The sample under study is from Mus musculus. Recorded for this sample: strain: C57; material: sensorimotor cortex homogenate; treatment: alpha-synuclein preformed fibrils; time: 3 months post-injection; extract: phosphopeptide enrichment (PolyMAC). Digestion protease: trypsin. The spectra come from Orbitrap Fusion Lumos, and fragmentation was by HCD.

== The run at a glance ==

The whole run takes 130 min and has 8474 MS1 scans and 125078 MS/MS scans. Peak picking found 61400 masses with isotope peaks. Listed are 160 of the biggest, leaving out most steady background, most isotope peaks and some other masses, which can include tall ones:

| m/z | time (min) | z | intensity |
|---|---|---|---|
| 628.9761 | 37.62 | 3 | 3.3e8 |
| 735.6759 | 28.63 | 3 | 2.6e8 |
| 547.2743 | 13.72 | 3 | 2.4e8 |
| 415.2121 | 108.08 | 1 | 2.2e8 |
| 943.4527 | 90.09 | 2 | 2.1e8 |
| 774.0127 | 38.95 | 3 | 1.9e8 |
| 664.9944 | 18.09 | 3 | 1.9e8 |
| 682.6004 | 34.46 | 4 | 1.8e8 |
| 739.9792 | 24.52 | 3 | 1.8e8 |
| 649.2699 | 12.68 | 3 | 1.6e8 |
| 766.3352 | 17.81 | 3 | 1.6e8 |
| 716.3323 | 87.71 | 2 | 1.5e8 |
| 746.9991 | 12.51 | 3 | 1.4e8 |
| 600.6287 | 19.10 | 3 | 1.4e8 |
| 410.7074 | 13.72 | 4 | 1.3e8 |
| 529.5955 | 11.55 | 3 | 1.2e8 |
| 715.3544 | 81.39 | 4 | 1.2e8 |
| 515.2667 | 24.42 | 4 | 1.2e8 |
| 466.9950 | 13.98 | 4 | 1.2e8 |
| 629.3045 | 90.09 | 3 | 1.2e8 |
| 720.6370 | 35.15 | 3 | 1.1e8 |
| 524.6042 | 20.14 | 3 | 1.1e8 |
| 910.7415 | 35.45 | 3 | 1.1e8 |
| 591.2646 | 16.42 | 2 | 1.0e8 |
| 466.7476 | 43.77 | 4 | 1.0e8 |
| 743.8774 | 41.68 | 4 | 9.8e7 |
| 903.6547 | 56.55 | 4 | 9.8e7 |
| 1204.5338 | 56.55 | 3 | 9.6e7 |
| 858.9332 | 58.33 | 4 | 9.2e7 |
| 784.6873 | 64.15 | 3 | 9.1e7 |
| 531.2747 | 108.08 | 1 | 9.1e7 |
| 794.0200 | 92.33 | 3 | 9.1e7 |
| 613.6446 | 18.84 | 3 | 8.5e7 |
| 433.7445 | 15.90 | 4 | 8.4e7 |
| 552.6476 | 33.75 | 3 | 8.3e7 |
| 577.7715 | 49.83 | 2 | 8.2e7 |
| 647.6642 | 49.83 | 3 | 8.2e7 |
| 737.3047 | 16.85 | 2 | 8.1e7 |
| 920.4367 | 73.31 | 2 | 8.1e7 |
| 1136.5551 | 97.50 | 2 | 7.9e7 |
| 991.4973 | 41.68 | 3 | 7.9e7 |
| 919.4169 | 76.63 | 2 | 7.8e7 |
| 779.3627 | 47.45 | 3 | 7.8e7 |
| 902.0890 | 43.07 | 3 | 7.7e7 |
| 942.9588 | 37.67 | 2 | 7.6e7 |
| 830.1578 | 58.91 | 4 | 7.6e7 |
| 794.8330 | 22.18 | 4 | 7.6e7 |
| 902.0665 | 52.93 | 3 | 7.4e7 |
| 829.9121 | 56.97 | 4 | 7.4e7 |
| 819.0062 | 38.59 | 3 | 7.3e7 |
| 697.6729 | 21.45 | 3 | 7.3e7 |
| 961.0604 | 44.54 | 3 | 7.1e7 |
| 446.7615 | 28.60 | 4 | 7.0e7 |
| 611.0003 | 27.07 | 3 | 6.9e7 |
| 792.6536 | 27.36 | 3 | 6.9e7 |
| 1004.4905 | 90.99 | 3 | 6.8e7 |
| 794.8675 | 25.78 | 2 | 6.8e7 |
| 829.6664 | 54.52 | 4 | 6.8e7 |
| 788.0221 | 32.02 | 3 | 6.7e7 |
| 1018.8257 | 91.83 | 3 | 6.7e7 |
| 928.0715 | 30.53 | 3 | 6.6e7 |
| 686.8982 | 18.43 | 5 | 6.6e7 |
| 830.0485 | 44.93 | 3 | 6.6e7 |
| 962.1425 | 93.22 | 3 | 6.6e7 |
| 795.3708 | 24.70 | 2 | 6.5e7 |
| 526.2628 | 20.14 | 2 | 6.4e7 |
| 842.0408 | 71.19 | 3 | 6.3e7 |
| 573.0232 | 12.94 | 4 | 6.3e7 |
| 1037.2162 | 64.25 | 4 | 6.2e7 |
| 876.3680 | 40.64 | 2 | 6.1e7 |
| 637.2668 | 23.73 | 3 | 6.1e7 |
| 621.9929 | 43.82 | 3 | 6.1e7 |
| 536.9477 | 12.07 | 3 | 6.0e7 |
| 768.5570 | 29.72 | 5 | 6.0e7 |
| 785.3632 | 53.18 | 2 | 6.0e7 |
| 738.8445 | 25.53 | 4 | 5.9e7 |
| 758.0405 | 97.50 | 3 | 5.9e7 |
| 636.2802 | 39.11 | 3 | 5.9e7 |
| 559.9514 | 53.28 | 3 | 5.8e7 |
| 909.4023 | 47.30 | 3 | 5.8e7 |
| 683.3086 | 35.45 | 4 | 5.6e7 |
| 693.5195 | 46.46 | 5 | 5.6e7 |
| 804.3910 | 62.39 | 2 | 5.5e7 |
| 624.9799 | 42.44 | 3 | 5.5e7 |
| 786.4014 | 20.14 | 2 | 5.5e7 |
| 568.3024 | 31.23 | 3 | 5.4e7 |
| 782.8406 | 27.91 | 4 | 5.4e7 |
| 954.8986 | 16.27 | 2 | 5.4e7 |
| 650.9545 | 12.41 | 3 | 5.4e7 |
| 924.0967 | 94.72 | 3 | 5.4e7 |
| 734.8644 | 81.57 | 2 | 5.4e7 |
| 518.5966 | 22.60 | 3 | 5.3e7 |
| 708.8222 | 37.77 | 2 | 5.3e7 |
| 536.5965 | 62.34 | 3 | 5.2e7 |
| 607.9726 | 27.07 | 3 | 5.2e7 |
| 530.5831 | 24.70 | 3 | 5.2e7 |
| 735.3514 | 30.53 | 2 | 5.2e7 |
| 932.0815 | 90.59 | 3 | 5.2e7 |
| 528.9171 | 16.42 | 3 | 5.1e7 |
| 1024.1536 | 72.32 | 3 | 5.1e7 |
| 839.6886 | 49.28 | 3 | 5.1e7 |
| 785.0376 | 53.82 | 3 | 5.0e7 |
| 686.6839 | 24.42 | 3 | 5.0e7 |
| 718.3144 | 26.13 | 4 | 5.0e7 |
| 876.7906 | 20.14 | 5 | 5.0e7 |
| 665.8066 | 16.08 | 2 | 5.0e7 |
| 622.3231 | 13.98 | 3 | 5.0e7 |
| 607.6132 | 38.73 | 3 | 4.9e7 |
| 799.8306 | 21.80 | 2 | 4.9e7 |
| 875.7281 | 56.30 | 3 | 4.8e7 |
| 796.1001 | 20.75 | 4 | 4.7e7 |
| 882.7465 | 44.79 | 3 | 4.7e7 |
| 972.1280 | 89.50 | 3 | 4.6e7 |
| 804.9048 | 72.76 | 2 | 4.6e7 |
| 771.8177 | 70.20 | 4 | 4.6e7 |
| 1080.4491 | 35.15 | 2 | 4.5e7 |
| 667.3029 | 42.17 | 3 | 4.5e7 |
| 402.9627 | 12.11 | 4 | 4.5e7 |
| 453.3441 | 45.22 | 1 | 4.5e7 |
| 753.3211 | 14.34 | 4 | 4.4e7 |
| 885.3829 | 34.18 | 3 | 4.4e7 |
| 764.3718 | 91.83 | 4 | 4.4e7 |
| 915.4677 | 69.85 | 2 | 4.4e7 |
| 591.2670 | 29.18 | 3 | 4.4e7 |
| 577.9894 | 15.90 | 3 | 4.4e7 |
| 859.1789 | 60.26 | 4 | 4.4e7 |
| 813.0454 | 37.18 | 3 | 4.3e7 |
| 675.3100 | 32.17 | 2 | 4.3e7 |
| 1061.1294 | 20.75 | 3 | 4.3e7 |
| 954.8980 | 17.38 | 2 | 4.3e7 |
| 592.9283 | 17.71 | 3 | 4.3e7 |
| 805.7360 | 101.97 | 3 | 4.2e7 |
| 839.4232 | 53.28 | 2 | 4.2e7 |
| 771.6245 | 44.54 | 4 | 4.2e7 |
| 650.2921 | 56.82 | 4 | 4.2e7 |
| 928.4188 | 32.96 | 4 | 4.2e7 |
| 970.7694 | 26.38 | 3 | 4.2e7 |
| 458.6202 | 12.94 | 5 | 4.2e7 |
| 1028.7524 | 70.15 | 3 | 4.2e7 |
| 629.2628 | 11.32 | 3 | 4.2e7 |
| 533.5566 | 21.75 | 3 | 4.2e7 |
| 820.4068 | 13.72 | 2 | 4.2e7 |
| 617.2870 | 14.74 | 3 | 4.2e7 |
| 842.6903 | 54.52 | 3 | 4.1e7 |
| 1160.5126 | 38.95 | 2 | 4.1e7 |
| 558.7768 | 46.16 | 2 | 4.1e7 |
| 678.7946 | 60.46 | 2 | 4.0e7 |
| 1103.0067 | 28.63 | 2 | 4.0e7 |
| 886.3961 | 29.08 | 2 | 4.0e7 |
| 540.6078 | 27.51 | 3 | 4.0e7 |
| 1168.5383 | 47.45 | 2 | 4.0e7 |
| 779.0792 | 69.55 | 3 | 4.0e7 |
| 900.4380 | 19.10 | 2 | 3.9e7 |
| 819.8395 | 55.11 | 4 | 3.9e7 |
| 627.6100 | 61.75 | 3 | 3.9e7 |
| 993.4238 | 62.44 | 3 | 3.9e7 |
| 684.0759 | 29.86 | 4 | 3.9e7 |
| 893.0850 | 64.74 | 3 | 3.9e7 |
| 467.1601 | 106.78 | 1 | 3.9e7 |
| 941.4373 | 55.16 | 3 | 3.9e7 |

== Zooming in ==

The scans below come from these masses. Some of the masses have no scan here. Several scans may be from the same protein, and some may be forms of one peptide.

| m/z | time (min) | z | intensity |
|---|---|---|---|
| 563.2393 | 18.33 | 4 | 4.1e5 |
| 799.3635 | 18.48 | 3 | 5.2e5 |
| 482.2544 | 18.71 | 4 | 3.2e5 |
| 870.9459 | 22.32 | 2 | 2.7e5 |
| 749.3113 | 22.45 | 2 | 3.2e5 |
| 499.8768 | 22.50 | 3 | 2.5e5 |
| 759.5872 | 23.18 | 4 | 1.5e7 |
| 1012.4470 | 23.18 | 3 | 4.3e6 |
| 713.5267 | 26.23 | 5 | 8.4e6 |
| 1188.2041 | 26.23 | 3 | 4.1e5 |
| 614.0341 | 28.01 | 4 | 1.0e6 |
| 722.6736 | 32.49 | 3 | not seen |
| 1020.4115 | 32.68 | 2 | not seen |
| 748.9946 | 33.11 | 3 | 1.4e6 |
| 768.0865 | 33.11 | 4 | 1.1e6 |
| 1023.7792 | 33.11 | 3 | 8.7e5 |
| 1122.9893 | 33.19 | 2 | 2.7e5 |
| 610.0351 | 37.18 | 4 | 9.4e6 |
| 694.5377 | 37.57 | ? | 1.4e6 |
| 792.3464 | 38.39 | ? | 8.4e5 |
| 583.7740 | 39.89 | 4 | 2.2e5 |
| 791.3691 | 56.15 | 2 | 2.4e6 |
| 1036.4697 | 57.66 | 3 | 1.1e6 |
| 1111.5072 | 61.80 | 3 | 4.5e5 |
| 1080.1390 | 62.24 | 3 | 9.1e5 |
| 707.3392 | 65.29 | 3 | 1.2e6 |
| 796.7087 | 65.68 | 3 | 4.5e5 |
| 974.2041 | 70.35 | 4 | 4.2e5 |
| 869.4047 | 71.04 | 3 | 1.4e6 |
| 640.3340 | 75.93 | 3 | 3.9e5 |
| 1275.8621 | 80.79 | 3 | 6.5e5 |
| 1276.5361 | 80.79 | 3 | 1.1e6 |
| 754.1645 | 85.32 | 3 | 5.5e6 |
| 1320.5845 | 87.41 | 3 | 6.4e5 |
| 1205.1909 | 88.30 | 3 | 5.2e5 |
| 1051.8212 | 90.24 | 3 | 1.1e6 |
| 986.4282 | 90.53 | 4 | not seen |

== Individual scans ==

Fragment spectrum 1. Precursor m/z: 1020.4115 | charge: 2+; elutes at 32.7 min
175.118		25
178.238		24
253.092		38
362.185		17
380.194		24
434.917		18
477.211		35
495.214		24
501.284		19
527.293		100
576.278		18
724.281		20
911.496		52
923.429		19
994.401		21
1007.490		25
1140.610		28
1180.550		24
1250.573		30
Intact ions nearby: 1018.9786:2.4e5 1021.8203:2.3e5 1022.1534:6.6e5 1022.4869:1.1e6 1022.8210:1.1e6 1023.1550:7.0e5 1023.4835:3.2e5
Assignments: {"175.12": "y1", "527.29": "y5", "380.19": "b3", "495.21": "b4", "362.19": "b3-H2O", "477.21": "b4-H2O", "576.28": "b5-H2O", "253.09": "internal HD"}
Likeliest peptide: EIHDVAGDGDS(+79.97)LGS(+79.97)PGPTR
Chance of being right: 60%
Other possibilities: none close

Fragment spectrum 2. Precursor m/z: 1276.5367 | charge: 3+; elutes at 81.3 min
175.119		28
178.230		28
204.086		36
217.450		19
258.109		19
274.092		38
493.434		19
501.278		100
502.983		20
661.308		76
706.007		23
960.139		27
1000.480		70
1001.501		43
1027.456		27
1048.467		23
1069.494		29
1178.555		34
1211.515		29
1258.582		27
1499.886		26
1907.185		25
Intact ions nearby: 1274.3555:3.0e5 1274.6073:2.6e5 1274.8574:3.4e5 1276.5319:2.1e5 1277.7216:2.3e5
Assignments: {"175.12": "y1", "501.28": "y4", "661.31": "y5", "1000.48": "y8", "258.11": "b3"}
Likeliest peptide: GAEQDNPNQYSWGENYAASSGLMSTS(+79.97)PELC(+57.02)PTQR isolated at M+2
Chance of being right: 50%
Other possibilities: none close

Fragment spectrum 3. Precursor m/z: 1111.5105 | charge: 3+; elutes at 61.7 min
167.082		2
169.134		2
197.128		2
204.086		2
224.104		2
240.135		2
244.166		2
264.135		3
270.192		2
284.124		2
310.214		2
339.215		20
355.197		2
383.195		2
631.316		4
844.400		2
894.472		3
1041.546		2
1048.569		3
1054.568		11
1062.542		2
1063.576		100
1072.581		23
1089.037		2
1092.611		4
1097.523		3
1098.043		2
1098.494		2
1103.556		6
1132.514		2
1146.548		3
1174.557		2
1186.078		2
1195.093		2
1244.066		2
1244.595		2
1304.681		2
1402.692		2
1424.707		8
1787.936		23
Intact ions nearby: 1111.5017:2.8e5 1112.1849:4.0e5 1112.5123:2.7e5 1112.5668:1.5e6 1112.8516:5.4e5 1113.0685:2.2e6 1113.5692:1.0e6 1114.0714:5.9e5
Assignments: {"631.32": "y6", "1097.52": "y20-H3PO4^2"}
Likeliest peptide: AAGLVNPGS(+79.97)PPPPTQQNQYIHISSS(+79.97)PQSSGR
Chance of being right: 35%
Other possibilities: AAGLVNPGS(+79.97)PPPPTQQNQYIHISS(+79.97)SPQSSGR, 10%; AAGLVNPGS(+79.97)PPPPTQQNQYIHIS(+79.97)SSPQSSGR, 10%

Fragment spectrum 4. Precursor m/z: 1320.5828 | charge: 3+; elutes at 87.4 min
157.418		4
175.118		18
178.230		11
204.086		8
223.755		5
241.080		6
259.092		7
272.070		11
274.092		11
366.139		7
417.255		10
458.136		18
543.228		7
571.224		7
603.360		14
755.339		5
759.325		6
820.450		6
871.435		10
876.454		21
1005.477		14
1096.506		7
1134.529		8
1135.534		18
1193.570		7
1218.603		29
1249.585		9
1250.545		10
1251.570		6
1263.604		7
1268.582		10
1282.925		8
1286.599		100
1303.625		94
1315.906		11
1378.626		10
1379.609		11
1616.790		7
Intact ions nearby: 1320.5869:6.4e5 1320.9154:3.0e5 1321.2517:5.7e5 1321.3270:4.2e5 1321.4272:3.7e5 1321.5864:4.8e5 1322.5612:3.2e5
Assignments: {"175.12": "y1", "417.26": "y3", "603.36": "y5", "876.45": "y8", "1005.48": "y9", "1134.53": "y10", "1249.59": "y11", "1378.63": "y12", "1303.63": "y23^2", "1251.57": "y22-NH3^2", "272.07": "b2-NH3", "458.14": "b4-NH3", "571.22": "b5-NH3", "241.08": "internal EE-H2O", "259.09": "internal EE"}
Likeliest peptide: QC(+57.02)EGITS(+79.97)PEGSKSIVEGIIEEEEEDEEGSESVNKR
Chance of being right: 55%
Other possibilities: QC(+57.02)EGITSPEGSKS(+79.97)IVEGIIEEEEEDEEGSESVNKR, 10%; QC(+57.02)EGITSPEGS(+79.97)KSIVEGIIEEEEEDEEGSESVNKR, 10%; QC(+57.02)EGIT(+79.97)SPEGSKSIVEGIIEEEEEDEEGSESVNKR, 10%

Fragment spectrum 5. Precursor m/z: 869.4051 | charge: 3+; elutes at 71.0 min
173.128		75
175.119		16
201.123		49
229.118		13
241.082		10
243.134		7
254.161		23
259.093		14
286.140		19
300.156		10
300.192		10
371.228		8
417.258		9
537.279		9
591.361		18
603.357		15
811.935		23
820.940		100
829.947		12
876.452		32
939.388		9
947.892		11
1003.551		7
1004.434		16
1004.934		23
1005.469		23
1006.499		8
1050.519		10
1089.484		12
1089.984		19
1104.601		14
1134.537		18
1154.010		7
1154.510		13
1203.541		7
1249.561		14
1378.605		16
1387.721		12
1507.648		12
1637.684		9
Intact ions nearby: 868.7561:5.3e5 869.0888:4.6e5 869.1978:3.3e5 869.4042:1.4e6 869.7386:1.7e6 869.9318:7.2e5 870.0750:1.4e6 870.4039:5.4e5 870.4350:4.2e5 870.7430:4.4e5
Assignments: {"175.12": "y1", "417.26": "y3", "603.36": "y5", "876.45": "y8", "1134.54": "y10", "1249.56": "y11", "1378.61": "y12", "1507.65": "y13", "947.89": "y16^2", "1004.43": "y17^2", "1089.48": "y19^2", "1154.01": "y20^2", "1203.54": "y21^2", "201.12": "b2", "300.19": "b3", "173.13": "a2", "229.12": "internal VE", "241.08": "internal EE-H2O", "243.13": "internal IE", "259.09": "internal EE", "286.14": "internal VEG", "300.16": "internal EGI", "1004.93": "y17^2+i", "1089.98": "y19^2+i", "1154.51": "y20^2+i"}
Likeliest peptide: SIVEGIIEEEEEDEEGSESVNKR
Chance of being right: 99%
Other possibilities: none close

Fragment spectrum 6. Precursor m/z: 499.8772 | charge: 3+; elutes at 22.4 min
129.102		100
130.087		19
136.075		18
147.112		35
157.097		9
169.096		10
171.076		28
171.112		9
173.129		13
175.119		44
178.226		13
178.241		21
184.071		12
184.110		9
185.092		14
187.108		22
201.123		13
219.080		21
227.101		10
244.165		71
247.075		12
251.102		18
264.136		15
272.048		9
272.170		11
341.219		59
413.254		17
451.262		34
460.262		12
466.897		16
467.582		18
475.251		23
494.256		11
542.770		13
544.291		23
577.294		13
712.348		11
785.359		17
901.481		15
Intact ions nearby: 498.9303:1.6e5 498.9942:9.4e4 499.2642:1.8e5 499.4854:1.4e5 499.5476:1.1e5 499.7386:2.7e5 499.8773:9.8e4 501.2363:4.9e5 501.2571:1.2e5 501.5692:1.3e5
Assignments: {"147.11": "y1", "244.17": "y2", "341.22": "y3", "171.11": "y3^2", "494.26": "y9^2", "542.77": "y10^2", "247.08": "b2", "129.10": "y1-H2O", "130.09": "y1-NH3", "577.29": "y11-H3PO4^2", "219.08": "a2"}
Likeliest peptide: DMS(+79.97)PSKDNMAPPK
Chance of being right: 98%
Other possibilities: none close

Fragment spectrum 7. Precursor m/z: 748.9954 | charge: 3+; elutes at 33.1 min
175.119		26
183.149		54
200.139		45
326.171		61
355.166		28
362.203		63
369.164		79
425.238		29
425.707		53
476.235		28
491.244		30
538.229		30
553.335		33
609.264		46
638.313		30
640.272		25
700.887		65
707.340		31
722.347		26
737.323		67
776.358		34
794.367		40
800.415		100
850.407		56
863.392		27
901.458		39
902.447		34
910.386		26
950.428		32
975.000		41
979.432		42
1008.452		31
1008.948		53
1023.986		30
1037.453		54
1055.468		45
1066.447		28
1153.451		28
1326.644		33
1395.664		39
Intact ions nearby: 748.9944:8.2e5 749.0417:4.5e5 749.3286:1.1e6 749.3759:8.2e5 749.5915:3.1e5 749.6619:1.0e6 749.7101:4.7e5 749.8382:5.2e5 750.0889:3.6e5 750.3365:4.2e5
Assignments: {"362.20": "y3", "491.24": "y4", "638.31": "y5", "1153.45": "y10", "1066.45": "y19^2", "326.17": "b3", "722.35": "b7", "850.41": "b8", "425.71": "b8^2", "707.34": "y6-H3PO4", "794.37": "y7-H3PO4", "1055.47": "y10-H3PO4", "183.15": "a2", "538.23": "internal PDSTH", "609.26": "internal PDSTHA"}
Likeliest peptide: IPDSTHAQLESSSSS(+79.97)FESQK
Chance of being right: 70%
Other possibilities: IPDSTHAQLESSSS(+79.97)SFESQK, 15%; IPDSTHAQLESSS(+79.97)SSFESQK, 5%

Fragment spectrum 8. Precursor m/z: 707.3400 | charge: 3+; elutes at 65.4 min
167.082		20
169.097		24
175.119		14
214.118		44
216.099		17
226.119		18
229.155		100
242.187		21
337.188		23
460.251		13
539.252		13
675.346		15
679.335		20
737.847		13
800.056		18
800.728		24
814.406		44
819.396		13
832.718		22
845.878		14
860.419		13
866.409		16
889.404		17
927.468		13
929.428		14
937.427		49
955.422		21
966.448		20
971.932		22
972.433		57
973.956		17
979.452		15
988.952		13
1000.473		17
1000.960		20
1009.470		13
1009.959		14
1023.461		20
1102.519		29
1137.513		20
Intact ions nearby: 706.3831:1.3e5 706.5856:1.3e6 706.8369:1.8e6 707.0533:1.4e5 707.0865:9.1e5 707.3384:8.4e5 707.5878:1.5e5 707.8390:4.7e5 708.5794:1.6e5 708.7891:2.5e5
Assignments: no ion series assigned
Likeliest peptide: no peptide assigned

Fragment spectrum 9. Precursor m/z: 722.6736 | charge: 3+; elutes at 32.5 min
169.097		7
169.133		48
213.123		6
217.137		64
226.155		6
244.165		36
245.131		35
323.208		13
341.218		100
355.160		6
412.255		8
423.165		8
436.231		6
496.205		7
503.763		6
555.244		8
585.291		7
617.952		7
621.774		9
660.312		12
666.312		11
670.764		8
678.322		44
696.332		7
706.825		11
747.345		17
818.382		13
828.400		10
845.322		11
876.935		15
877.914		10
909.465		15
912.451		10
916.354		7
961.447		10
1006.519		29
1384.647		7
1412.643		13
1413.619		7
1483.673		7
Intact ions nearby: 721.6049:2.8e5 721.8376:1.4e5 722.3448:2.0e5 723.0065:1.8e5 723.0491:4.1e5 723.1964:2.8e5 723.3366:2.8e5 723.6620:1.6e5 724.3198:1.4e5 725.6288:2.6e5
Assignments: {"244.17": "y2", "341.22": "y3", "412.26": "y4", "909.47": "y9", "1006.52": "y10", "503.76": "y10^2", "226.16": "y2-H2O", "323.21": "y3-H2O", "496.21": "internal PPEGD"}
Likeliest peptide: IM(+15.99)APPERDM(+15.99)SPPEGDVAPPK
Chance of being right: 50%
Other possibilities: IMAP(+15.99)PERDM(+15.99)SPPEGDVAPPK, 20%; IMAPP(+15.99)ERDM(+15.99)SPPEGDVAPPK, 20%

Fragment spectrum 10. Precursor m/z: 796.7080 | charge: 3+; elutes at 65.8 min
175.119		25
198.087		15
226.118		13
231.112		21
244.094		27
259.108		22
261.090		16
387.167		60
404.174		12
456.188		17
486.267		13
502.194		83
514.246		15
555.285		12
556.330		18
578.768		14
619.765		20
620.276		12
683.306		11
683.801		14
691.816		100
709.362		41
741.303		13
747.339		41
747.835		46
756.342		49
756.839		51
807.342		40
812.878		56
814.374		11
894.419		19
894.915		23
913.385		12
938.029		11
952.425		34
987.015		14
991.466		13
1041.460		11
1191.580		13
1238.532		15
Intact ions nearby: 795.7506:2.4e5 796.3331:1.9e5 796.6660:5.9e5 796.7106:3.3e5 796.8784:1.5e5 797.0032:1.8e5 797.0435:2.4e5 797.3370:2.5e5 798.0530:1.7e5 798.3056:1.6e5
Assignments: {"486.27": "y5", "807.34": "y8", "404.17": "y8^2", "226.12": "b3", "913.39": "b9", "1041.46": "b10", "555.29": "y6-H3PO4", "709.36": "y8-H3PO4", "1238.53": "b12-H2O"}
Likeliest peptide: APGMAPQMEQQSLLVPGS(+79.97)PGGQK
Chance of being right: 90%
Other possibilities: none close

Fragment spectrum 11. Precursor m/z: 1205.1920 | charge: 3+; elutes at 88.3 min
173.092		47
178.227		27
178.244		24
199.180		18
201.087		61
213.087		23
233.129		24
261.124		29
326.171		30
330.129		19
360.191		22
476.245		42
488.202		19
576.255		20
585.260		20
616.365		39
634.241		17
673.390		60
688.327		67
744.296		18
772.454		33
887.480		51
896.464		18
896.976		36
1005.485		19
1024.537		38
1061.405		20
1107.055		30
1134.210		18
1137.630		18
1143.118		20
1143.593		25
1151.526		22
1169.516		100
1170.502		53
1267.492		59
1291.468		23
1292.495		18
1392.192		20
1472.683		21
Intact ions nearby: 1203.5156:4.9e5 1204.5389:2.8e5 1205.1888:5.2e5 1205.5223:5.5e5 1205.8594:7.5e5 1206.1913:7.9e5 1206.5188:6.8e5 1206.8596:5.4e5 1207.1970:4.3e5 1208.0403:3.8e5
Assignments: {"616.37": "y6", "673.39": "y7", "772.45": "y8", "887.48": "y9", "1024.54": "y10", "1137.63": "y11", "896.46": "y17^2", "201.09": "b2", "330.13": "b3", "488.20": "b5", "173.09": "a2"}
Likeliest peptide: AEETGMSS(+79.97)EDDGLPRS(+79.97)PPEMSLLHDVGPGTTIK
Chance of being right: 35%
Other possibilities: AEETGMS(+79.97)SEDDGLPRS(+79.97)PPEMSLLHDVGPGTTIK, 30%; AEETGMS(+79.97)S(+79.97)EDDGLPRSPPEMSLLHDVGPGTTIK, 5%; AEETGMSSEDDGLPRS(+79.97)PPEMS(+79.97)LLHDVGPGTTIK, 5%

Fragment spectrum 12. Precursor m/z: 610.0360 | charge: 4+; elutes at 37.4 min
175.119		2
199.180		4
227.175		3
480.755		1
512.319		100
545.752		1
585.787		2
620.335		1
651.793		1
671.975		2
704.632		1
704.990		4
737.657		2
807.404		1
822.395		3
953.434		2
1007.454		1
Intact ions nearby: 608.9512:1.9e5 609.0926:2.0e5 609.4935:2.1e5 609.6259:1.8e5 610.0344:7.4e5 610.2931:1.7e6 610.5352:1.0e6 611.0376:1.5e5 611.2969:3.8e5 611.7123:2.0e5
Assignments: {"175.12": "y1", "620.34": "y6", "822.40": "y8", "953.43": "y9", "545.75": "y10^2", "651.79": "y12^2", "704.63": "y19^3", "737.66": "y20^3", "227.18": "b2", "1007.45": "y19-H3PO4^2", "199.18": "a2"}
Likeliest peptide: ILVSSSRPQS(+79.97)PDHMSDASISSR
Chance of being right: 50%
Other possibilities: ILVS(+79.97)SSRPQSPDHMSDASISSR, 15%; ILVSS(+79.97)SRPQSPDHMSDASISSR, 10%; ILVSSS(+79.97)RPQSPDHMSDASISSR, 10%

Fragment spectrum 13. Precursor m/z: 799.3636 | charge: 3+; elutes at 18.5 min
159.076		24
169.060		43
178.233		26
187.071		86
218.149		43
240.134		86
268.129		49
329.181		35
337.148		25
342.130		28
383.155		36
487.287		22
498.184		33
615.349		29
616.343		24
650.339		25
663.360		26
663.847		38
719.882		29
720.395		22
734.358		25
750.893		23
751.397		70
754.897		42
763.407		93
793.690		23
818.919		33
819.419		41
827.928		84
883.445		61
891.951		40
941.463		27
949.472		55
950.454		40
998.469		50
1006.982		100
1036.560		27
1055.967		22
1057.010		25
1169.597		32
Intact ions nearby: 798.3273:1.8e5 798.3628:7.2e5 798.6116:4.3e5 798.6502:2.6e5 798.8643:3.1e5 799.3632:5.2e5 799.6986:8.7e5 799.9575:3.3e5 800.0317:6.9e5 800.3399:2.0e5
Assignments: {"218.15": "y2", "998.47": "y17^2", "1055.97": "y18^2", "187.07": "b2", "329.18": "y3-H2O", "615.35": "y6-H3PO4", "1169.60": "y11-H3PO4", "663.36": "y12-H3PO4^2", "719.88": "y13-H3PO4^2", "763.41": "y14-H3PO4^2", "827.93": "y15-H3PO4^2", "891.95": "y16-H3PO4^2", "949.47": "y17-H3PO4^2", "1006.98": "y18-H3PO4^2", "169.06": "b2-H2O", "268.13": "b3-H2O", "383.16": "b4-H2O", "498.18": "b5-H2O", "159.08": "a2", "793.69": "precursor-NH3^3"}
Likeliest peptide: EGVDDQESLRPSNQQAS(+79.97)KEAK
Chance of being right: 95%
Other possibilities: none close

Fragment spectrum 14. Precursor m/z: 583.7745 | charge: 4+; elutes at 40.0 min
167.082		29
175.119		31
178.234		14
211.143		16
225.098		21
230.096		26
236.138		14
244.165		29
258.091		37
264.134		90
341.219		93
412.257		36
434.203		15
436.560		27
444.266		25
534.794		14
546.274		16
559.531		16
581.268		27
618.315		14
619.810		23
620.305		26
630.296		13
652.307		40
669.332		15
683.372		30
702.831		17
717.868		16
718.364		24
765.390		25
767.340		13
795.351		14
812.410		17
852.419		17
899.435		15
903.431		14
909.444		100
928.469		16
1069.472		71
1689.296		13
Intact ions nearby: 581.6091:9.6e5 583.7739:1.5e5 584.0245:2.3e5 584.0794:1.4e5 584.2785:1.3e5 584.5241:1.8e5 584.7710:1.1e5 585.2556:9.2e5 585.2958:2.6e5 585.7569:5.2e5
Assignments: {"244.17": "y2", "341.22": "y3", "412.26": "y4", "683.37": "y7", "812.41": "y8", "899.44": "y9", "444.27": "b4", "619.81": "b11-H3PO4^2"}
Likeliest peptide: KIMAPPERDMS(+79.97)PSEGDVAPPK
Chance of being right: 90%
Other possibilities: none close

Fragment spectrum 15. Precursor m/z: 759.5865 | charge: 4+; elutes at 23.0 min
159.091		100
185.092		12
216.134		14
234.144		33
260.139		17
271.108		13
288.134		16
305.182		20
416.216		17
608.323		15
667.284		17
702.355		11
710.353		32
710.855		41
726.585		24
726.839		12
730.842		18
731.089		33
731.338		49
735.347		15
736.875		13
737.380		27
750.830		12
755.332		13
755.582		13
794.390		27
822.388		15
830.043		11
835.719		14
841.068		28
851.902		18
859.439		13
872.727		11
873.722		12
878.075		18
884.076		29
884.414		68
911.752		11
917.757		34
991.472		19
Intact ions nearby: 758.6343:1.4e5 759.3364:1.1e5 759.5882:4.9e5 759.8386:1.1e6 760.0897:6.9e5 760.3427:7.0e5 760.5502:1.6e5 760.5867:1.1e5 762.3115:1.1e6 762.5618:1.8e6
Assignments: {"234.14": "y2", "305.18": "y3", "608.32": "y11^2", "736.88": "y13^2", "794.39": "y14^2", "851.90": "y15^2", "873.72": "y24^3", "288.13": "b2", "216.13": "y2-H2O", "416.22": "y4-NH3", "260.14": "a2", "755.33": "precursor-NH3^4", "159.09": "immonium W", "755.58": "precursor-NH3^4+i"}
Likeliest peptide: WTEGGGHS(+79.97)REGVDDQESLRPSNQQASK
Chance of being right: 90%
Other possibilities: none close

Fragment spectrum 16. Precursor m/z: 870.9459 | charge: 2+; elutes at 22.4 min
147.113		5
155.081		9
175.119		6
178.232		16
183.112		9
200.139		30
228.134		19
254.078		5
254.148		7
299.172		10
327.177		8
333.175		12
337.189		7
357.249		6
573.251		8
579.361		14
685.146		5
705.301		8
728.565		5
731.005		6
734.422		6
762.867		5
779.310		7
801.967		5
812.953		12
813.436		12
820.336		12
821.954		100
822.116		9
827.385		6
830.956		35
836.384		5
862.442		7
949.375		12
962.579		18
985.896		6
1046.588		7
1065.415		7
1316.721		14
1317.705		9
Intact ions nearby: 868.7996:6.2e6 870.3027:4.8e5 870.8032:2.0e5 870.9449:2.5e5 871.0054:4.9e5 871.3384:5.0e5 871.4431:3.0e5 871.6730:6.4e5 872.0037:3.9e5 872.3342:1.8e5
Assignments: {"175.12": "y1", "579.36": "y5", "962.58": "y9", "1316.72": "y12", "779.31": "b6", "327.18": "b3-H3PO4", "573.25": "b10-NH3^2", "821.95": "precursor-H3PO4^2"}
Likeliest peptide: TRS(+79.97)PEQPGTKPPLPR
Chance of being right: 80%
Other possibilities: T(+79.97)RSPEQPGTKPPLPR, 10%

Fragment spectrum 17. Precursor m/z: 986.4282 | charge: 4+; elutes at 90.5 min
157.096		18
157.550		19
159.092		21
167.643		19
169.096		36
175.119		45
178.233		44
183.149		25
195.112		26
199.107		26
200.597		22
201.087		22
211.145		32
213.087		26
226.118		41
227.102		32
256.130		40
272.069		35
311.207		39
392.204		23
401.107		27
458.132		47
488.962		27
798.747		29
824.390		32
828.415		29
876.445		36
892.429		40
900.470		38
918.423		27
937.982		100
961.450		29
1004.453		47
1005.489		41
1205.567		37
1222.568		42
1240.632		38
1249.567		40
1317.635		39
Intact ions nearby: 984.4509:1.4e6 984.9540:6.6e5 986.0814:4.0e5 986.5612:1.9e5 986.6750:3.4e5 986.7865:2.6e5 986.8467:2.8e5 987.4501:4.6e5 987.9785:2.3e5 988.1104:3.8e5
Assignments: {"175.12": "y1", "876.45": "y8", "1005.49": "y9", "1249.57": "y11", "1004.45": "y17^2", "272.07": "b2", "401.11": "b3", "458.13": "b4"}
Likeliest peptide: (-17.03)-QC(+57.02)EGITS(+79.97)PEGSKSIVEGIIEEEEEDEEGSESVNKR
Chance of being right: 35%
Other possibilities: (-17.03)-QC(+57.02)EGITSPEGSKS(+79.97)IVEGIIEEEEEDEEGSESVNKR, 10%; (-17.03)-QC(+57.02)EGITSPEGS(+79.97)KSIVEGIIEEEEEDEEGSESVNKR, 10%

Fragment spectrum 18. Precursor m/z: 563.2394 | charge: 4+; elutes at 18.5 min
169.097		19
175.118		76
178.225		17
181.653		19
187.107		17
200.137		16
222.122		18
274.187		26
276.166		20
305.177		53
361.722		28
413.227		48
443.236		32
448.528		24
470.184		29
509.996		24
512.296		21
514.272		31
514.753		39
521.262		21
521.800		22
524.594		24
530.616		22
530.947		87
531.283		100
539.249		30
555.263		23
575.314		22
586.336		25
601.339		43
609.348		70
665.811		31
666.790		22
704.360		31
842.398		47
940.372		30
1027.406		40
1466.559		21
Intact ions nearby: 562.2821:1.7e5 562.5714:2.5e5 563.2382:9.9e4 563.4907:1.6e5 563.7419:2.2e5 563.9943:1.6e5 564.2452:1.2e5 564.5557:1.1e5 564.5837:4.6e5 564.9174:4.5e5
Assignments: {"175.12": "y1", "276.17": "y2", "413.23": "y3", "512.30": "y4", "609.35": "y5", "305.18": "y5^2", "361.72": "y6^2"}
Likeliest peptide: DGPGDDRHS(+79.97)TKS(+79.97)DLPVHTR
Chance of being right: 40%
Other possibilities: DGPGDDRHST(+79.97)KS(+79.97)DLPVHTR, 30%; DGPGDDRHS(+79.97)T(+79.97)KSDLPVHTR, 15%

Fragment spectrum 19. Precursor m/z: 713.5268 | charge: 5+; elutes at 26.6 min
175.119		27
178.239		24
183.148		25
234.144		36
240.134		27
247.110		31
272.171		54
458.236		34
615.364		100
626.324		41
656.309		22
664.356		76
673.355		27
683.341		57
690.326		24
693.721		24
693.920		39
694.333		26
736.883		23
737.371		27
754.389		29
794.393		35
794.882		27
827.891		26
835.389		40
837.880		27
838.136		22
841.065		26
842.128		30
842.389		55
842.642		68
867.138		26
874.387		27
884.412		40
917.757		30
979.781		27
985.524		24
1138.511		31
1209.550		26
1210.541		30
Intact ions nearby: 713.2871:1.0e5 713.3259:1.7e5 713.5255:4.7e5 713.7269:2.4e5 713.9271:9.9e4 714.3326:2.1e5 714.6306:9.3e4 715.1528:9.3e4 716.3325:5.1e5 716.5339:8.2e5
Assignments: {"234.14": "y2", "736.88": "y13^2", "794.39": "y14^2", "842.39": "y8-NH3", "693.72": "precursor-H3PO4^5", "693.92": "precursor-H3PO4^5+i"}
Likeliest peptide: VGNEKWTEGGGHS(+79.97)REGVDDQESLRPSNQQASK isolated at M+1
Chance of being right: 25%
Other possibilities: VGNEKWT(+79.97)EGGGHSREGVDDQESLRPSNQQASK isolated at M+1, 25%

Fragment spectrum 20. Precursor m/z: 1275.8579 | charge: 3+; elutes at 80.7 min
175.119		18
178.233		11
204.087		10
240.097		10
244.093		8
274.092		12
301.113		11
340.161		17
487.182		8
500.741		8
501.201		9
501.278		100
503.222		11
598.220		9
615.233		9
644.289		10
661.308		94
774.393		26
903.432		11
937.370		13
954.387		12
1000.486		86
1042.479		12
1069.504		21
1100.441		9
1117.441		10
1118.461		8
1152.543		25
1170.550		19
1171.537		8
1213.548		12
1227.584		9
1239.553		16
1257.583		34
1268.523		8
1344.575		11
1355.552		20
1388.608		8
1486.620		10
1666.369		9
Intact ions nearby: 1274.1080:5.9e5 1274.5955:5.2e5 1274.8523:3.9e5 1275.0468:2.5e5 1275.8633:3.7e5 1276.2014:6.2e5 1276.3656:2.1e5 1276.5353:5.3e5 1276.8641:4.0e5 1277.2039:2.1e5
Assignments: {"175.12": "y1", "501.28": "y4", "661.31": "y5", "774.39": "y6", "903.43": "y7", "1000.49": "y8", "500.74": "y8^2", "1268.52": "y10", "1355.55": "y11", "1486.62": "y12", "501.20": "b5", "615.23": "b6", "954.39": "b9", "1117.44": "b10", "644.29": "y5-NH3", "1069.50": "y9-H3PO4", "1170.55": "y10-H3PO4", "1257.58": "y11-H3PO4", "1388.61": "y12-H3PO4", "240.10": "b3-H2O", "598.22": "b6-NH3", "937.37": "b9-NH3", "1100.44": "b10-NH3", "244.09": "internal QD", "301.11": "internal GEN", "340.16": "internal PNQ", "503.22": "internal PNQY"}
Likeliest peptide: GAEQDNPNQYSWGENYAASSGLMSTS(+79.97)PELC(+57.02)PTQR
Chance of being right: 90%
Other possibilities: none close

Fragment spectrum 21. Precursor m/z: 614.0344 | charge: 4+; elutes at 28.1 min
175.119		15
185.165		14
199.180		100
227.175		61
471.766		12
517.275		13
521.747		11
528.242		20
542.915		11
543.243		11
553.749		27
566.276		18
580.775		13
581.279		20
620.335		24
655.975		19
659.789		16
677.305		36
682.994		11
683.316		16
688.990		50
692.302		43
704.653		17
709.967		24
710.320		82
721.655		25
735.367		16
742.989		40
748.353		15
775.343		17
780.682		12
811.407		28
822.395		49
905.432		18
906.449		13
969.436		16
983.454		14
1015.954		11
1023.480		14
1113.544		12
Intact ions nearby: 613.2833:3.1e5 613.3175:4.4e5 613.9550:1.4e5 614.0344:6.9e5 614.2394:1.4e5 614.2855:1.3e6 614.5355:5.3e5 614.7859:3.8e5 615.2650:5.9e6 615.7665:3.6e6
Assignments: {"175.12": "y1", "620.34": "y6", "735.37": "y7", "822.40": "y8", "969.44": "y9", "553.75": "y10^2", "659.79": "y12^2", "709.97": "y19^3", "742.99": "y20^3", "780.68": "y21^3", "227.18": "b2", "905.43": "y9-CH4SO", "521.75": "y10-CH4SO^2", "199.18": "a2"}
Likeliest peptide: ILVSSSRPQS(+79.97)PDHM(+15.99)SDASISSR
Chance of being right: 50%
Other possibilities: ILVS(+79.97)SSRPQSPDHM(+15.99)SDASISSR, 15%; ILVSS(+79.97)SRPQSPDHM(+15.99)SDASISSR, 10%; ILVSSS(+79.97)RPQSPDHM(+15.99)SDASISSR, 10%

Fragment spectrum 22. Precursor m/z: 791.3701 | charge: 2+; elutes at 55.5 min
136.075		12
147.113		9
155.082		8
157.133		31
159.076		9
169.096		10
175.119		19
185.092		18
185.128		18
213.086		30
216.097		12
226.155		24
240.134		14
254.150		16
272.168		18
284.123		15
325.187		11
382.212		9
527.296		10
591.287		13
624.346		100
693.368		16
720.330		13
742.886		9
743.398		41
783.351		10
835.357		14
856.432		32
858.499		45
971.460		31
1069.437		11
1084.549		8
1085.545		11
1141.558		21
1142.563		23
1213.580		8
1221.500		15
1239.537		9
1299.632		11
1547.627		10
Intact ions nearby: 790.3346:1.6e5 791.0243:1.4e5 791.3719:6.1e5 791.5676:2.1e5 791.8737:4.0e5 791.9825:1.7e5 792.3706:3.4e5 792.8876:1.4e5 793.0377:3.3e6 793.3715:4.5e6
Assignments: {"175.12": "y1", "272.17": "y2", "527.30": "y5", "624.35": "y6", "1069.44": "y9", "185.13": "b2", "1239.54": "b12", "693.37": "y7-H3PO4", "856.43": "y8-H3PO4", "971.46": "y9-H3PO4", "1084.55": "y10-H3PO4", "1299.63": "y13-H3PO4", "254.15": "b3-H2O", "325.19": "b4-H2O", "382.21": "b5-H2O", "1141.56": "b12-H3PO4", "1221.50": "b12-H2O", "157.13": "a2", "159.08": "internal SA", "169.10": "internal AP", "185.09": "internal PS", "216.10": "internal SAG", "136.08": "immonium Y", "1085.55": "y10-H3PO4+i", "1142.56": "b12-H3PO4+i"}
Likeliest peptide: ALSAGLDYS(+79.97)PPSAPR
Chance of being right: 99%
Other possibilities: none close

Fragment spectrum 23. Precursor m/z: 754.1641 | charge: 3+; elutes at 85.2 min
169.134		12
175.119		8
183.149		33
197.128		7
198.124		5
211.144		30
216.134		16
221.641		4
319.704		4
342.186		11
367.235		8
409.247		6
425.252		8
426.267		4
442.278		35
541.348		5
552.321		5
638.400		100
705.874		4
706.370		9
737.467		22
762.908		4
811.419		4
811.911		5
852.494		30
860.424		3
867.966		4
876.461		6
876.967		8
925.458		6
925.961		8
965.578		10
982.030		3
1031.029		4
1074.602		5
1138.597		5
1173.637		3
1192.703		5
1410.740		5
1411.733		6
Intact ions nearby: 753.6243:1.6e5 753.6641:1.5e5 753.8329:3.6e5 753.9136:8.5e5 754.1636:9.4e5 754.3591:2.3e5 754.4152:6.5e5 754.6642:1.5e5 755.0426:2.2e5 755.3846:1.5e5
Assignments: no ion series assigned
Likeliest peptide: none found

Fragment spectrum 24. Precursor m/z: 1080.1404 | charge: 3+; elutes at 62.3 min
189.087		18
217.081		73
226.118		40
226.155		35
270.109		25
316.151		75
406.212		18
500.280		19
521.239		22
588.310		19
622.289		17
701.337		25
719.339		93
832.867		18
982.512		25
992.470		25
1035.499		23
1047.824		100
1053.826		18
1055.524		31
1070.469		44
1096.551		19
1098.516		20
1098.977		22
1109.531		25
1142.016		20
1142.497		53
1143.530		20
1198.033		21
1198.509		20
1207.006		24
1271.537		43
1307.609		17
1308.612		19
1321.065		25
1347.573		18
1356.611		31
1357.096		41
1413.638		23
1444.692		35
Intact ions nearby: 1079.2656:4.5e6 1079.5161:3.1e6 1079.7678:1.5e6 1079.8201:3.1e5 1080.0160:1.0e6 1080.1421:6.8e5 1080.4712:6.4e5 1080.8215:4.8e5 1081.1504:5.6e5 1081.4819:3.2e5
Assignments: no ion series assigned
Likeliest peptide: no confident match

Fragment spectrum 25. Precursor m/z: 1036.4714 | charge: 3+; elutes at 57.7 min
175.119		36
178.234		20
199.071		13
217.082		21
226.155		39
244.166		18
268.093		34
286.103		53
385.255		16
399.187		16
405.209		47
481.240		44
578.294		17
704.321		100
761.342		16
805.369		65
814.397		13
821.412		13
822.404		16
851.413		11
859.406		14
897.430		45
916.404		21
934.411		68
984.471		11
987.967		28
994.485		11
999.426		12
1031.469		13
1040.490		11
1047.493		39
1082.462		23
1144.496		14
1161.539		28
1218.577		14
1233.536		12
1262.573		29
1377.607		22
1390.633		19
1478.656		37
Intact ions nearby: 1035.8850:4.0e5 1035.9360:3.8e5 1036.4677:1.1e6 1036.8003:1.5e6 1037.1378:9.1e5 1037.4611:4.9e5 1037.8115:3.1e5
Assignments: {"175.12": "y1", "405.21": "y3", "704.32": "y6", "805.37": "y7", "934.41": "y8", "1047.49": "y9", "1161.54": "y10", "1262.57": "y11", "1377.61": "y12", "1478.66": "y13", "1233.54": "y22^2", "217.08": "b2", "814.40": "b8", "916.40": "y8-H2O", "199.07": "b2-H2O", "286.10": "b3-H2O", "399.19": "b4-H2O", "897.43": "b9-H3PO4", "994.49": "b10-H3PO4", "226.16": "internal PK"}
Likeliest peptide: DTSLPKGDT(+79.97)PPPETITDTNLETPSDTER
Chance of being right: 95%
Other possibilities: none close

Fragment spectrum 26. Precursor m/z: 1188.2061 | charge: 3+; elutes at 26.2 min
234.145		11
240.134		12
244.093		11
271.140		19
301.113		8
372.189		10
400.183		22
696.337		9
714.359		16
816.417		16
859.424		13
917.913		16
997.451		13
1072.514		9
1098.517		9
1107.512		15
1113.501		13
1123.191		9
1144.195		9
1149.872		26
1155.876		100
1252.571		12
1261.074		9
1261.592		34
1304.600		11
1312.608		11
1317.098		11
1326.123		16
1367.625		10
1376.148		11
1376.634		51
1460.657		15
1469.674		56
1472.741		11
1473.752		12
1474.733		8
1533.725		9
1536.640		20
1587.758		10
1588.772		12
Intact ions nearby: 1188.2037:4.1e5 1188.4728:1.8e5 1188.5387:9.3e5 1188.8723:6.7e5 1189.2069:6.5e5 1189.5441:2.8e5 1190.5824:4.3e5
Assignments: {"234.15": "y2", "859.42": "y8", "1472.74": "y13", "1587.76": "y14", "1072.51": "y19^2", "271.14": "b3", "400.18": "b4", "714.36": "b6", "1252.57": "b12", "1376.15": "y26-H3PO4^2", "696.34": "b6-H2O", "372.19": "a4", "244.09": "internal EGG", "301.11": "internal GNE", "1473.75": "y13+i", "1588.77": "y14+i"}
Likeliest peptide: VGNEKWTEGGGHS(+79.97)REGVDDQESLRPSNQQASK
Chance of being right: 75%
Other possibilities: VGNEKWT(+79.97)EGGGHSREGVDDQESLRPSNQQASK, 10%

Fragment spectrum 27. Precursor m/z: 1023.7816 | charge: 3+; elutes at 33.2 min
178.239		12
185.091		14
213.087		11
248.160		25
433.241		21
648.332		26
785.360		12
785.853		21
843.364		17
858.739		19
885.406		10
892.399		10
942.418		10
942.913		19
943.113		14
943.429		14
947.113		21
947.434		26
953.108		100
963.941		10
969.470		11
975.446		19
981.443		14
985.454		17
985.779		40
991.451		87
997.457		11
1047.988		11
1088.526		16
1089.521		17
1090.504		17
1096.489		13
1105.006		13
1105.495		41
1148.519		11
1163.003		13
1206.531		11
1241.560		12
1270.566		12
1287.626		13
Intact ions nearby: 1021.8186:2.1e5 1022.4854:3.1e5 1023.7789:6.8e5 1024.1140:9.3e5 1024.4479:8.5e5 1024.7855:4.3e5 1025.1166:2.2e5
Assignments: {"248.16": "y2", "433.24": "y4", "648.33": "y6", "892.40": "y8", "1088.53": "y10", "1287.63": "y13", "213.09": "b2", "785.36": "b15-H3PO4^2", "942.42": "b19-H3PO4^2", "1105.01": "b22-H3PO4^2", "185.09": "a2", "942.91": "b19-H3PO4^2+i", "1089.52": "y10+i"}
Likeliest peptide: DPADAS(+79.97)GTRWASSREDAGAPVEDSQGQTK
Chance of being right: 50%
Other possibilities: DPADASGTRWAS(+79.97)SREDAGAPVEDSQGQTK, 15%; DPADASGTRWASS(+79.97)REDAGAPVEDSQGQTK, 15%; DPADASGT(+79.97)RWASSREDAGAPVEDSQGQTK, 10%

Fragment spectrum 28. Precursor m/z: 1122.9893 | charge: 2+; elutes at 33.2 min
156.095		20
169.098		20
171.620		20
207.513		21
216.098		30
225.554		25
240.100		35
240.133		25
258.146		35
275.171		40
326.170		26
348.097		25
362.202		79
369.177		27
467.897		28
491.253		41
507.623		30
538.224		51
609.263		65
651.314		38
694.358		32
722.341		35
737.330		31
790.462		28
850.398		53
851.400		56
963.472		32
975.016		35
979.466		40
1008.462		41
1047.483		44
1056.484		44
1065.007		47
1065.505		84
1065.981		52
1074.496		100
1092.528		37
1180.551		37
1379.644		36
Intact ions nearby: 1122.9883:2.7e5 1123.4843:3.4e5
Assignments: {"275.17": "y2", "362.20": "y3", "491.25": "y4", "326.17": "b3", "651.31": "b6", "722.34": "b7", "850.40": "b8", "963.47": "b9", "1092.53": "b10", "258.15": "y2-NH3", "538.22": "internal PDSTH", "609.26": "internal PDSTHA", "851.40": "b8+i"}
Likeliest peptide: IPDSTHAQLESS(+79.97)SSSFESQK
Chance of being right: 25%
Other possibilities: IPDSTHAQLES(+79.97)SSSSFESQK, 25%; IPDSTHAQLESSSS(+79.97)SFESQK, 15%; IPDSTHAQLESSS(+79.97)SSFESQK, 15%

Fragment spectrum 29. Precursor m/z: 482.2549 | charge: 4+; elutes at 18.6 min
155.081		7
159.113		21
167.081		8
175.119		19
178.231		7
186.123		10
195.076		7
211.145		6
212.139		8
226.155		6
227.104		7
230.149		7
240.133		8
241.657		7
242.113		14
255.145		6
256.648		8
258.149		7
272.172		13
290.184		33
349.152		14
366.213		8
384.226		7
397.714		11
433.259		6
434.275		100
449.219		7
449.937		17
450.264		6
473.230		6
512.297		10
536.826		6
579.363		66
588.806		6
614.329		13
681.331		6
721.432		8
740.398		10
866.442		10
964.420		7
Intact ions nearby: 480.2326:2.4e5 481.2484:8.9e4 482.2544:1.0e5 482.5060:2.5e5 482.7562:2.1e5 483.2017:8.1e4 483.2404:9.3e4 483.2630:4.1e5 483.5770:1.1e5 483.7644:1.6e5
Assignments: {"175.12": "y1", "272.17": "y2", "241.66": "y4^2", "579.36": "y5", "290.18": "y5^2", "186.12": "b2", "964.42": "b8", "255.15": "y2-NH3", "512.30": "b5-H3PO4", "256.65": "b5-H3PO4^2", "866.44": "b8-H3PO4", "384.23": "internal PGTK"}
Likeliest peptide: GKTRS(+79.97)PEQPGTKPPLPR
Chance of being right: 90%
Other possibilities: GKT(+79.97)RSPEQPGTKPPLPR, 10%

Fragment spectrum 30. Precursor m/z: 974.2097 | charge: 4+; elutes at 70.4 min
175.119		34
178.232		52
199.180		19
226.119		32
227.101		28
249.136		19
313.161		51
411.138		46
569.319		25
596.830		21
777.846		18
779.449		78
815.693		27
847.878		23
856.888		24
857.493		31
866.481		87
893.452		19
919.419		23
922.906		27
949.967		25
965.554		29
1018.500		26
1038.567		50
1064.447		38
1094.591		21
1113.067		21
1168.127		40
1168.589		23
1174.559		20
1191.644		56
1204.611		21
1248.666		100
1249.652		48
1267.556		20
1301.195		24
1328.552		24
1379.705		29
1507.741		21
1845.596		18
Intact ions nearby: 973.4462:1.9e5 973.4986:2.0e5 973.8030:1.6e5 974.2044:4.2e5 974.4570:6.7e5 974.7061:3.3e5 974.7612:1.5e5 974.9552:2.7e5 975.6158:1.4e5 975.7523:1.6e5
Assignments: {"175.12": "y1", "569.32": "y5", "779.45": "y7", "866.48": "y8", "965.55": "y9", "1094.59": "y10", "1191.64": "y11", "1248.67": "y12", "1379.71": "y13", "411.14": "b3", "1328.55": "b12", "313.16": "b3-H3PO4", "1064.45": "b20-H2O^2", "226.12": "internal PQ", "227.10": "internal PE"}
Likeliest peptide: SRS(+79.97)PPSVSPTHDPQSAMDTSLQGAMGPEVSPLTVHGR
Chance of being right: 40%
Other possibilities: S(+79.97)RSPPSVSPTHDPQSAMDTSLQGAMGPEVSPLTVHGR, 40%; SRSPPSVS(+79.97)PTHDPQSAMDTSLQGAMGPEVSPLTVHGR, 5%

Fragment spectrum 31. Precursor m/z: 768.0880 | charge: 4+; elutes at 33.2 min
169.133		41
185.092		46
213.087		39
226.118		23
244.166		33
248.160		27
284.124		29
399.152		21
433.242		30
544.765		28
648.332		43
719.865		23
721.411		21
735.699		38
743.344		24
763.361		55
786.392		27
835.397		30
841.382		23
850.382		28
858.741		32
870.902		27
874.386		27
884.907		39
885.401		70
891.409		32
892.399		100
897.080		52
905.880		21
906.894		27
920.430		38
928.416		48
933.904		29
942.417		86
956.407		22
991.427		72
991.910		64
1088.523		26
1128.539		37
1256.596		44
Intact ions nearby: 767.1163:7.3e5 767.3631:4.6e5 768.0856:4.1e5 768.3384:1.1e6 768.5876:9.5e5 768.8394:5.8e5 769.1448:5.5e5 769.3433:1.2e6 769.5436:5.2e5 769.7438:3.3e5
Assignments: {"248.16": "y2", "433.24": "y4", "648.33": "y6", "763.36": "y7", "892.40": "y8", "1088.52": "y10", "544.77": "y10^2", "213.09": "b2", "284.12": "b3", "399.15": "b4", "874.39": "y8-H2O", "835.40": "y16-H2O^2", "906.89": "b18-H3PO4^2", "942.42": "b19-H3PO4^2", "185.09": "a2", "226.12": "internal GAP"}
Likeliest peptide: DPADAS(+79.97)GTRWASSREDAGAPVEDSQGQTK
Chance of being right: 30%
Other possibilities: DPADASGTRWAS(+79.97)SREDAGAPVEDSQGQTK, 25%; DPADASGTRWASS(+79.97)REDAGAPVEDSQGQTK, 20%; DPADASGT(+79.97)RWASSREDAGAPVEDSQGQTK, 15%

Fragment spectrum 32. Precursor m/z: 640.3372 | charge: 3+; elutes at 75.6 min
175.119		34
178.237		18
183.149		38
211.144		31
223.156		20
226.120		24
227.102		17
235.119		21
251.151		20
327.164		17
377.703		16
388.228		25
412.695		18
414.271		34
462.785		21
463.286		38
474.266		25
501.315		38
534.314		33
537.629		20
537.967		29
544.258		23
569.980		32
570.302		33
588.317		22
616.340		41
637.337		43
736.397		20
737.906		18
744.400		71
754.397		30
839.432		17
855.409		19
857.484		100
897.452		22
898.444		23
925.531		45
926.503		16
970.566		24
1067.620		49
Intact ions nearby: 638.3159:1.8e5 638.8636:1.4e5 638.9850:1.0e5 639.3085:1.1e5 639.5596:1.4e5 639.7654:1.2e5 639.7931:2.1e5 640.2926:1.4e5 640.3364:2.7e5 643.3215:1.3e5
Assignments: {"175.12": "y1", "388.23": "y4", "501.32": "y5", "616.34": "y6", "744.40": "y7", "857.48": "y8", "970.57": "y9", "1067.62": "y10", "534.31": "y10^2", "211.14": "b2", "754.40": "b7-H3PO4", "377.70": "b7-H3PO4^2", "183.15": "a2", "223.16": "internal HI-CO", "235.12": "internal PH", "251.15": "internal HI"}
Likeliest peptide: LPHIS(+79.97)SHPLLQDLAAAR
Chance of being right: 75%
Other possibilities: LPHISS(+79.97)HPLLQDLAAAR, 25%

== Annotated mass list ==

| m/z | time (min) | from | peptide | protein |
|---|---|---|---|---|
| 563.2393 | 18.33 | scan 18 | DGPGDDRHS(+79.97)TKS(+79.97)DLPVHTR (site uncertain) | Cep170b |
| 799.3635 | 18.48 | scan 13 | EGVDDQESLRPSNQQAS(+79.97)KEAK | Chgb |
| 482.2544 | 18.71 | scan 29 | GKTRS(+79.97)PEQPGTKPPLPR (site uncertain) | Cracdl |
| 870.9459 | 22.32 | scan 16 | TRS(+79.97)PEQPGTKPPLPR (site uncertain) | Cracdl |
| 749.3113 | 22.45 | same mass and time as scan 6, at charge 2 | DMS(+79.97)PSKDNMAPPK | Cracdl |
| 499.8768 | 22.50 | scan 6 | DMS(+79.97)PSKDNMAPPK | Cracdl |
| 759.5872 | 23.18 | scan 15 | WTEGGGHS(+79.97)REGVDDQESLRPSNQQASK | Chgb |
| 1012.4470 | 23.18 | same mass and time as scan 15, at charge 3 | WTEGGGHS(+79.97)REGVDDQESLRPSNQQASK | Chgb |
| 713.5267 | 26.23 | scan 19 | VGNEKWTEGGGHS(+79.97)REGVDDQESLRPSNQQASK isolated at M+1 (only a guess) | Chgb, if the peptide is right |
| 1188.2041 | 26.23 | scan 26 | VGNEKWTEGGGHS(+79.97)REGVDDQESLRPSNQQASK (site uncertain) | Chgb |
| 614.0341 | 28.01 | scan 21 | ILVSSSRPQS(+79.97)PDHM(+15.99)SDASISSR (site uncertain) | Cracdl |
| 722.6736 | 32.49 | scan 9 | IM(+15.99)APPERDM(+15.99)SPPEGDVAPPK (site uncertain) | Cracdl |
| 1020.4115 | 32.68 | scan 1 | EIHDVAGDGDS(+79.97)LGS(+79.97)PGPTR (uncertain) | Cep170b, if the peptide is right |
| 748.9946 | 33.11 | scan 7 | IPDSTHAQLESSSSS(+79.97)FESQK (site uncertain) | Rims2 |
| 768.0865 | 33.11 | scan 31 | DPADAS(+79.97)GTRWASSREDAGAPVEDSQGQTK (site uncertain) | Chgb |
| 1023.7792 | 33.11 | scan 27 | DPADAS(+79.97)GTRWASSREDAGAPVEDSQGQTK (site uncertain) | Chgb |
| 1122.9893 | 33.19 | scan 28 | IPDSTHAQLESS(+79.97)SSSFESQK (only a guess) | Rims2, if the peptide is right |
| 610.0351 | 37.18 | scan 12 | ILVSSSRPQS(+79.97)PDHMSDASISSR (site uncertain) | Cracdl |
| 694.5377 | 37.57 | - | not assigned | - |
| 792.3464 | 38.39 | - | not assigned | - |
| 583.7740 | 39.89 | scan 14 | KIMAPPERDMS(+79.97)PSEGDVAPPK | Cracdl |
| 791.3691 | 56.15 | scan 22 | ALSAGLDYS(+79.97)PPSAPR | Atxn1 |
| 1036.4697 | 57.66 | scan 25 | DTSLPKGDT(+79.97)PPPETITDTNLETPSDTER | Cracdl |
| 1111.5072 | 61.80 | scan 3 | AAGLVNPGS(+79.97)PPPPTQQNQYIHISSS(+79.97)PQSSGR (only a guess) | Atxn1, if the peptide is right |
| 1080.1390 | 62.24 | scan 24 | not assigned | - |
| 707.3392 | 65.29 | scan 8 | not assigned | - |
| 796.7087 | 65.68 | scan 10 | APGMAPQMEQQSLLVPGS(+79.97)PGGQK | Cep170b |
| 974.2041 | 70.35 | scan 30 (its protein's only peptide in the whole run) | SRS(+79.97)PPSVSPTHDPQSAMDTSLQGAMGPEVSPLTVHGR (site uncertain) | Sh3rf3 (rests on one peptide) |
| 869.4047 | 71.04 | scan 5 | SIVEGIIEEEEEDEEGSESVNKR | Ppme1 |
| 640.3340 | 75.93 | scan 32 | LPHIS(+79.97)SHPLLQDLAAAR (site uncertain) | Cep170b |
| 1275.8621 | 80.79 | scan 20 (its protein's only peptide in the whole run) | GAEQDNPNQYSWGENYAASSGLMSTS(+79.97)PELC(+57.02)PTQR | Pank4 (rests on one peptide) |
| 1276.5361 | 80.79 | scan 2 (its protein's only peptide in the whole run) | GAEQDNPNQYSWGENYAASSGLMSTS(+79.97)PELC(+57.02)PTQR isolated at M+2 (uncertain) | Pank4, if the peptide is right (rests on one peptide) |
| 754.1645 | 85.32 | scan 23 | not assigned | - |
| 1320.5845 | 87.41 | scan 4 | QC(+57.02)EGITS(+79.97)PEGSKSIVEGIIEEEEEDEEGSESVNKR (site uncertain) | Ppme1 |
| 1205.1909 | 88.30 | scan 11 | AEETGMSS(+79.97)EDDGLPRS(+79.97)PPEMSLLHDVGPGTTIK (only a guess) | Cracdl, if the peptide is right |
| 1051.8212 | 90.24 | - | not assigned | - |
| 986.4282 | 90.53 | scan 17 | (-17.03)-QC(+57.02)EGITS(+79.97)PEGSKSIVEGIIEEEEEDEEGSESVNKR (only a guess) | Ppme1, if the peptide is right |

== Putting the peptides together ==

- Scans 4 and 5: 2 peptides of Protein phosphatase methylesterase 1 (Ppme1, Q8BVQ5). These scans cover residues 237-271 of its 386 residues. Scan 17 may belong here too.
- Scans 6, 9, 12, 14, 16, 21, 25 and 29: 7 peptides of Capping protein inhibiting regulator of actin like (Cracdl, E9Q3M9). These scans cover residues 180-201, 463-475, 498-517, 560-580, 652-679 and 957-973 of its 1175 residues. Scan 11 may belong here too.
- Scans 10, 18 and 32: 3 peptides of Centrosomal protein of 170 kDa protein B (Cep170b, Q80U49). These scans cover residues 329-347, 636-658 and 877-893 of its 1574 residues. Scan 1 may belong here too.
- Scans 13, 15, 26, 27 and 31: 4 peptides of Secretogranin-1 (Chgb, P16014). These scans cover residues 88-151 of its 677 residues. Scan 19 may belong here too.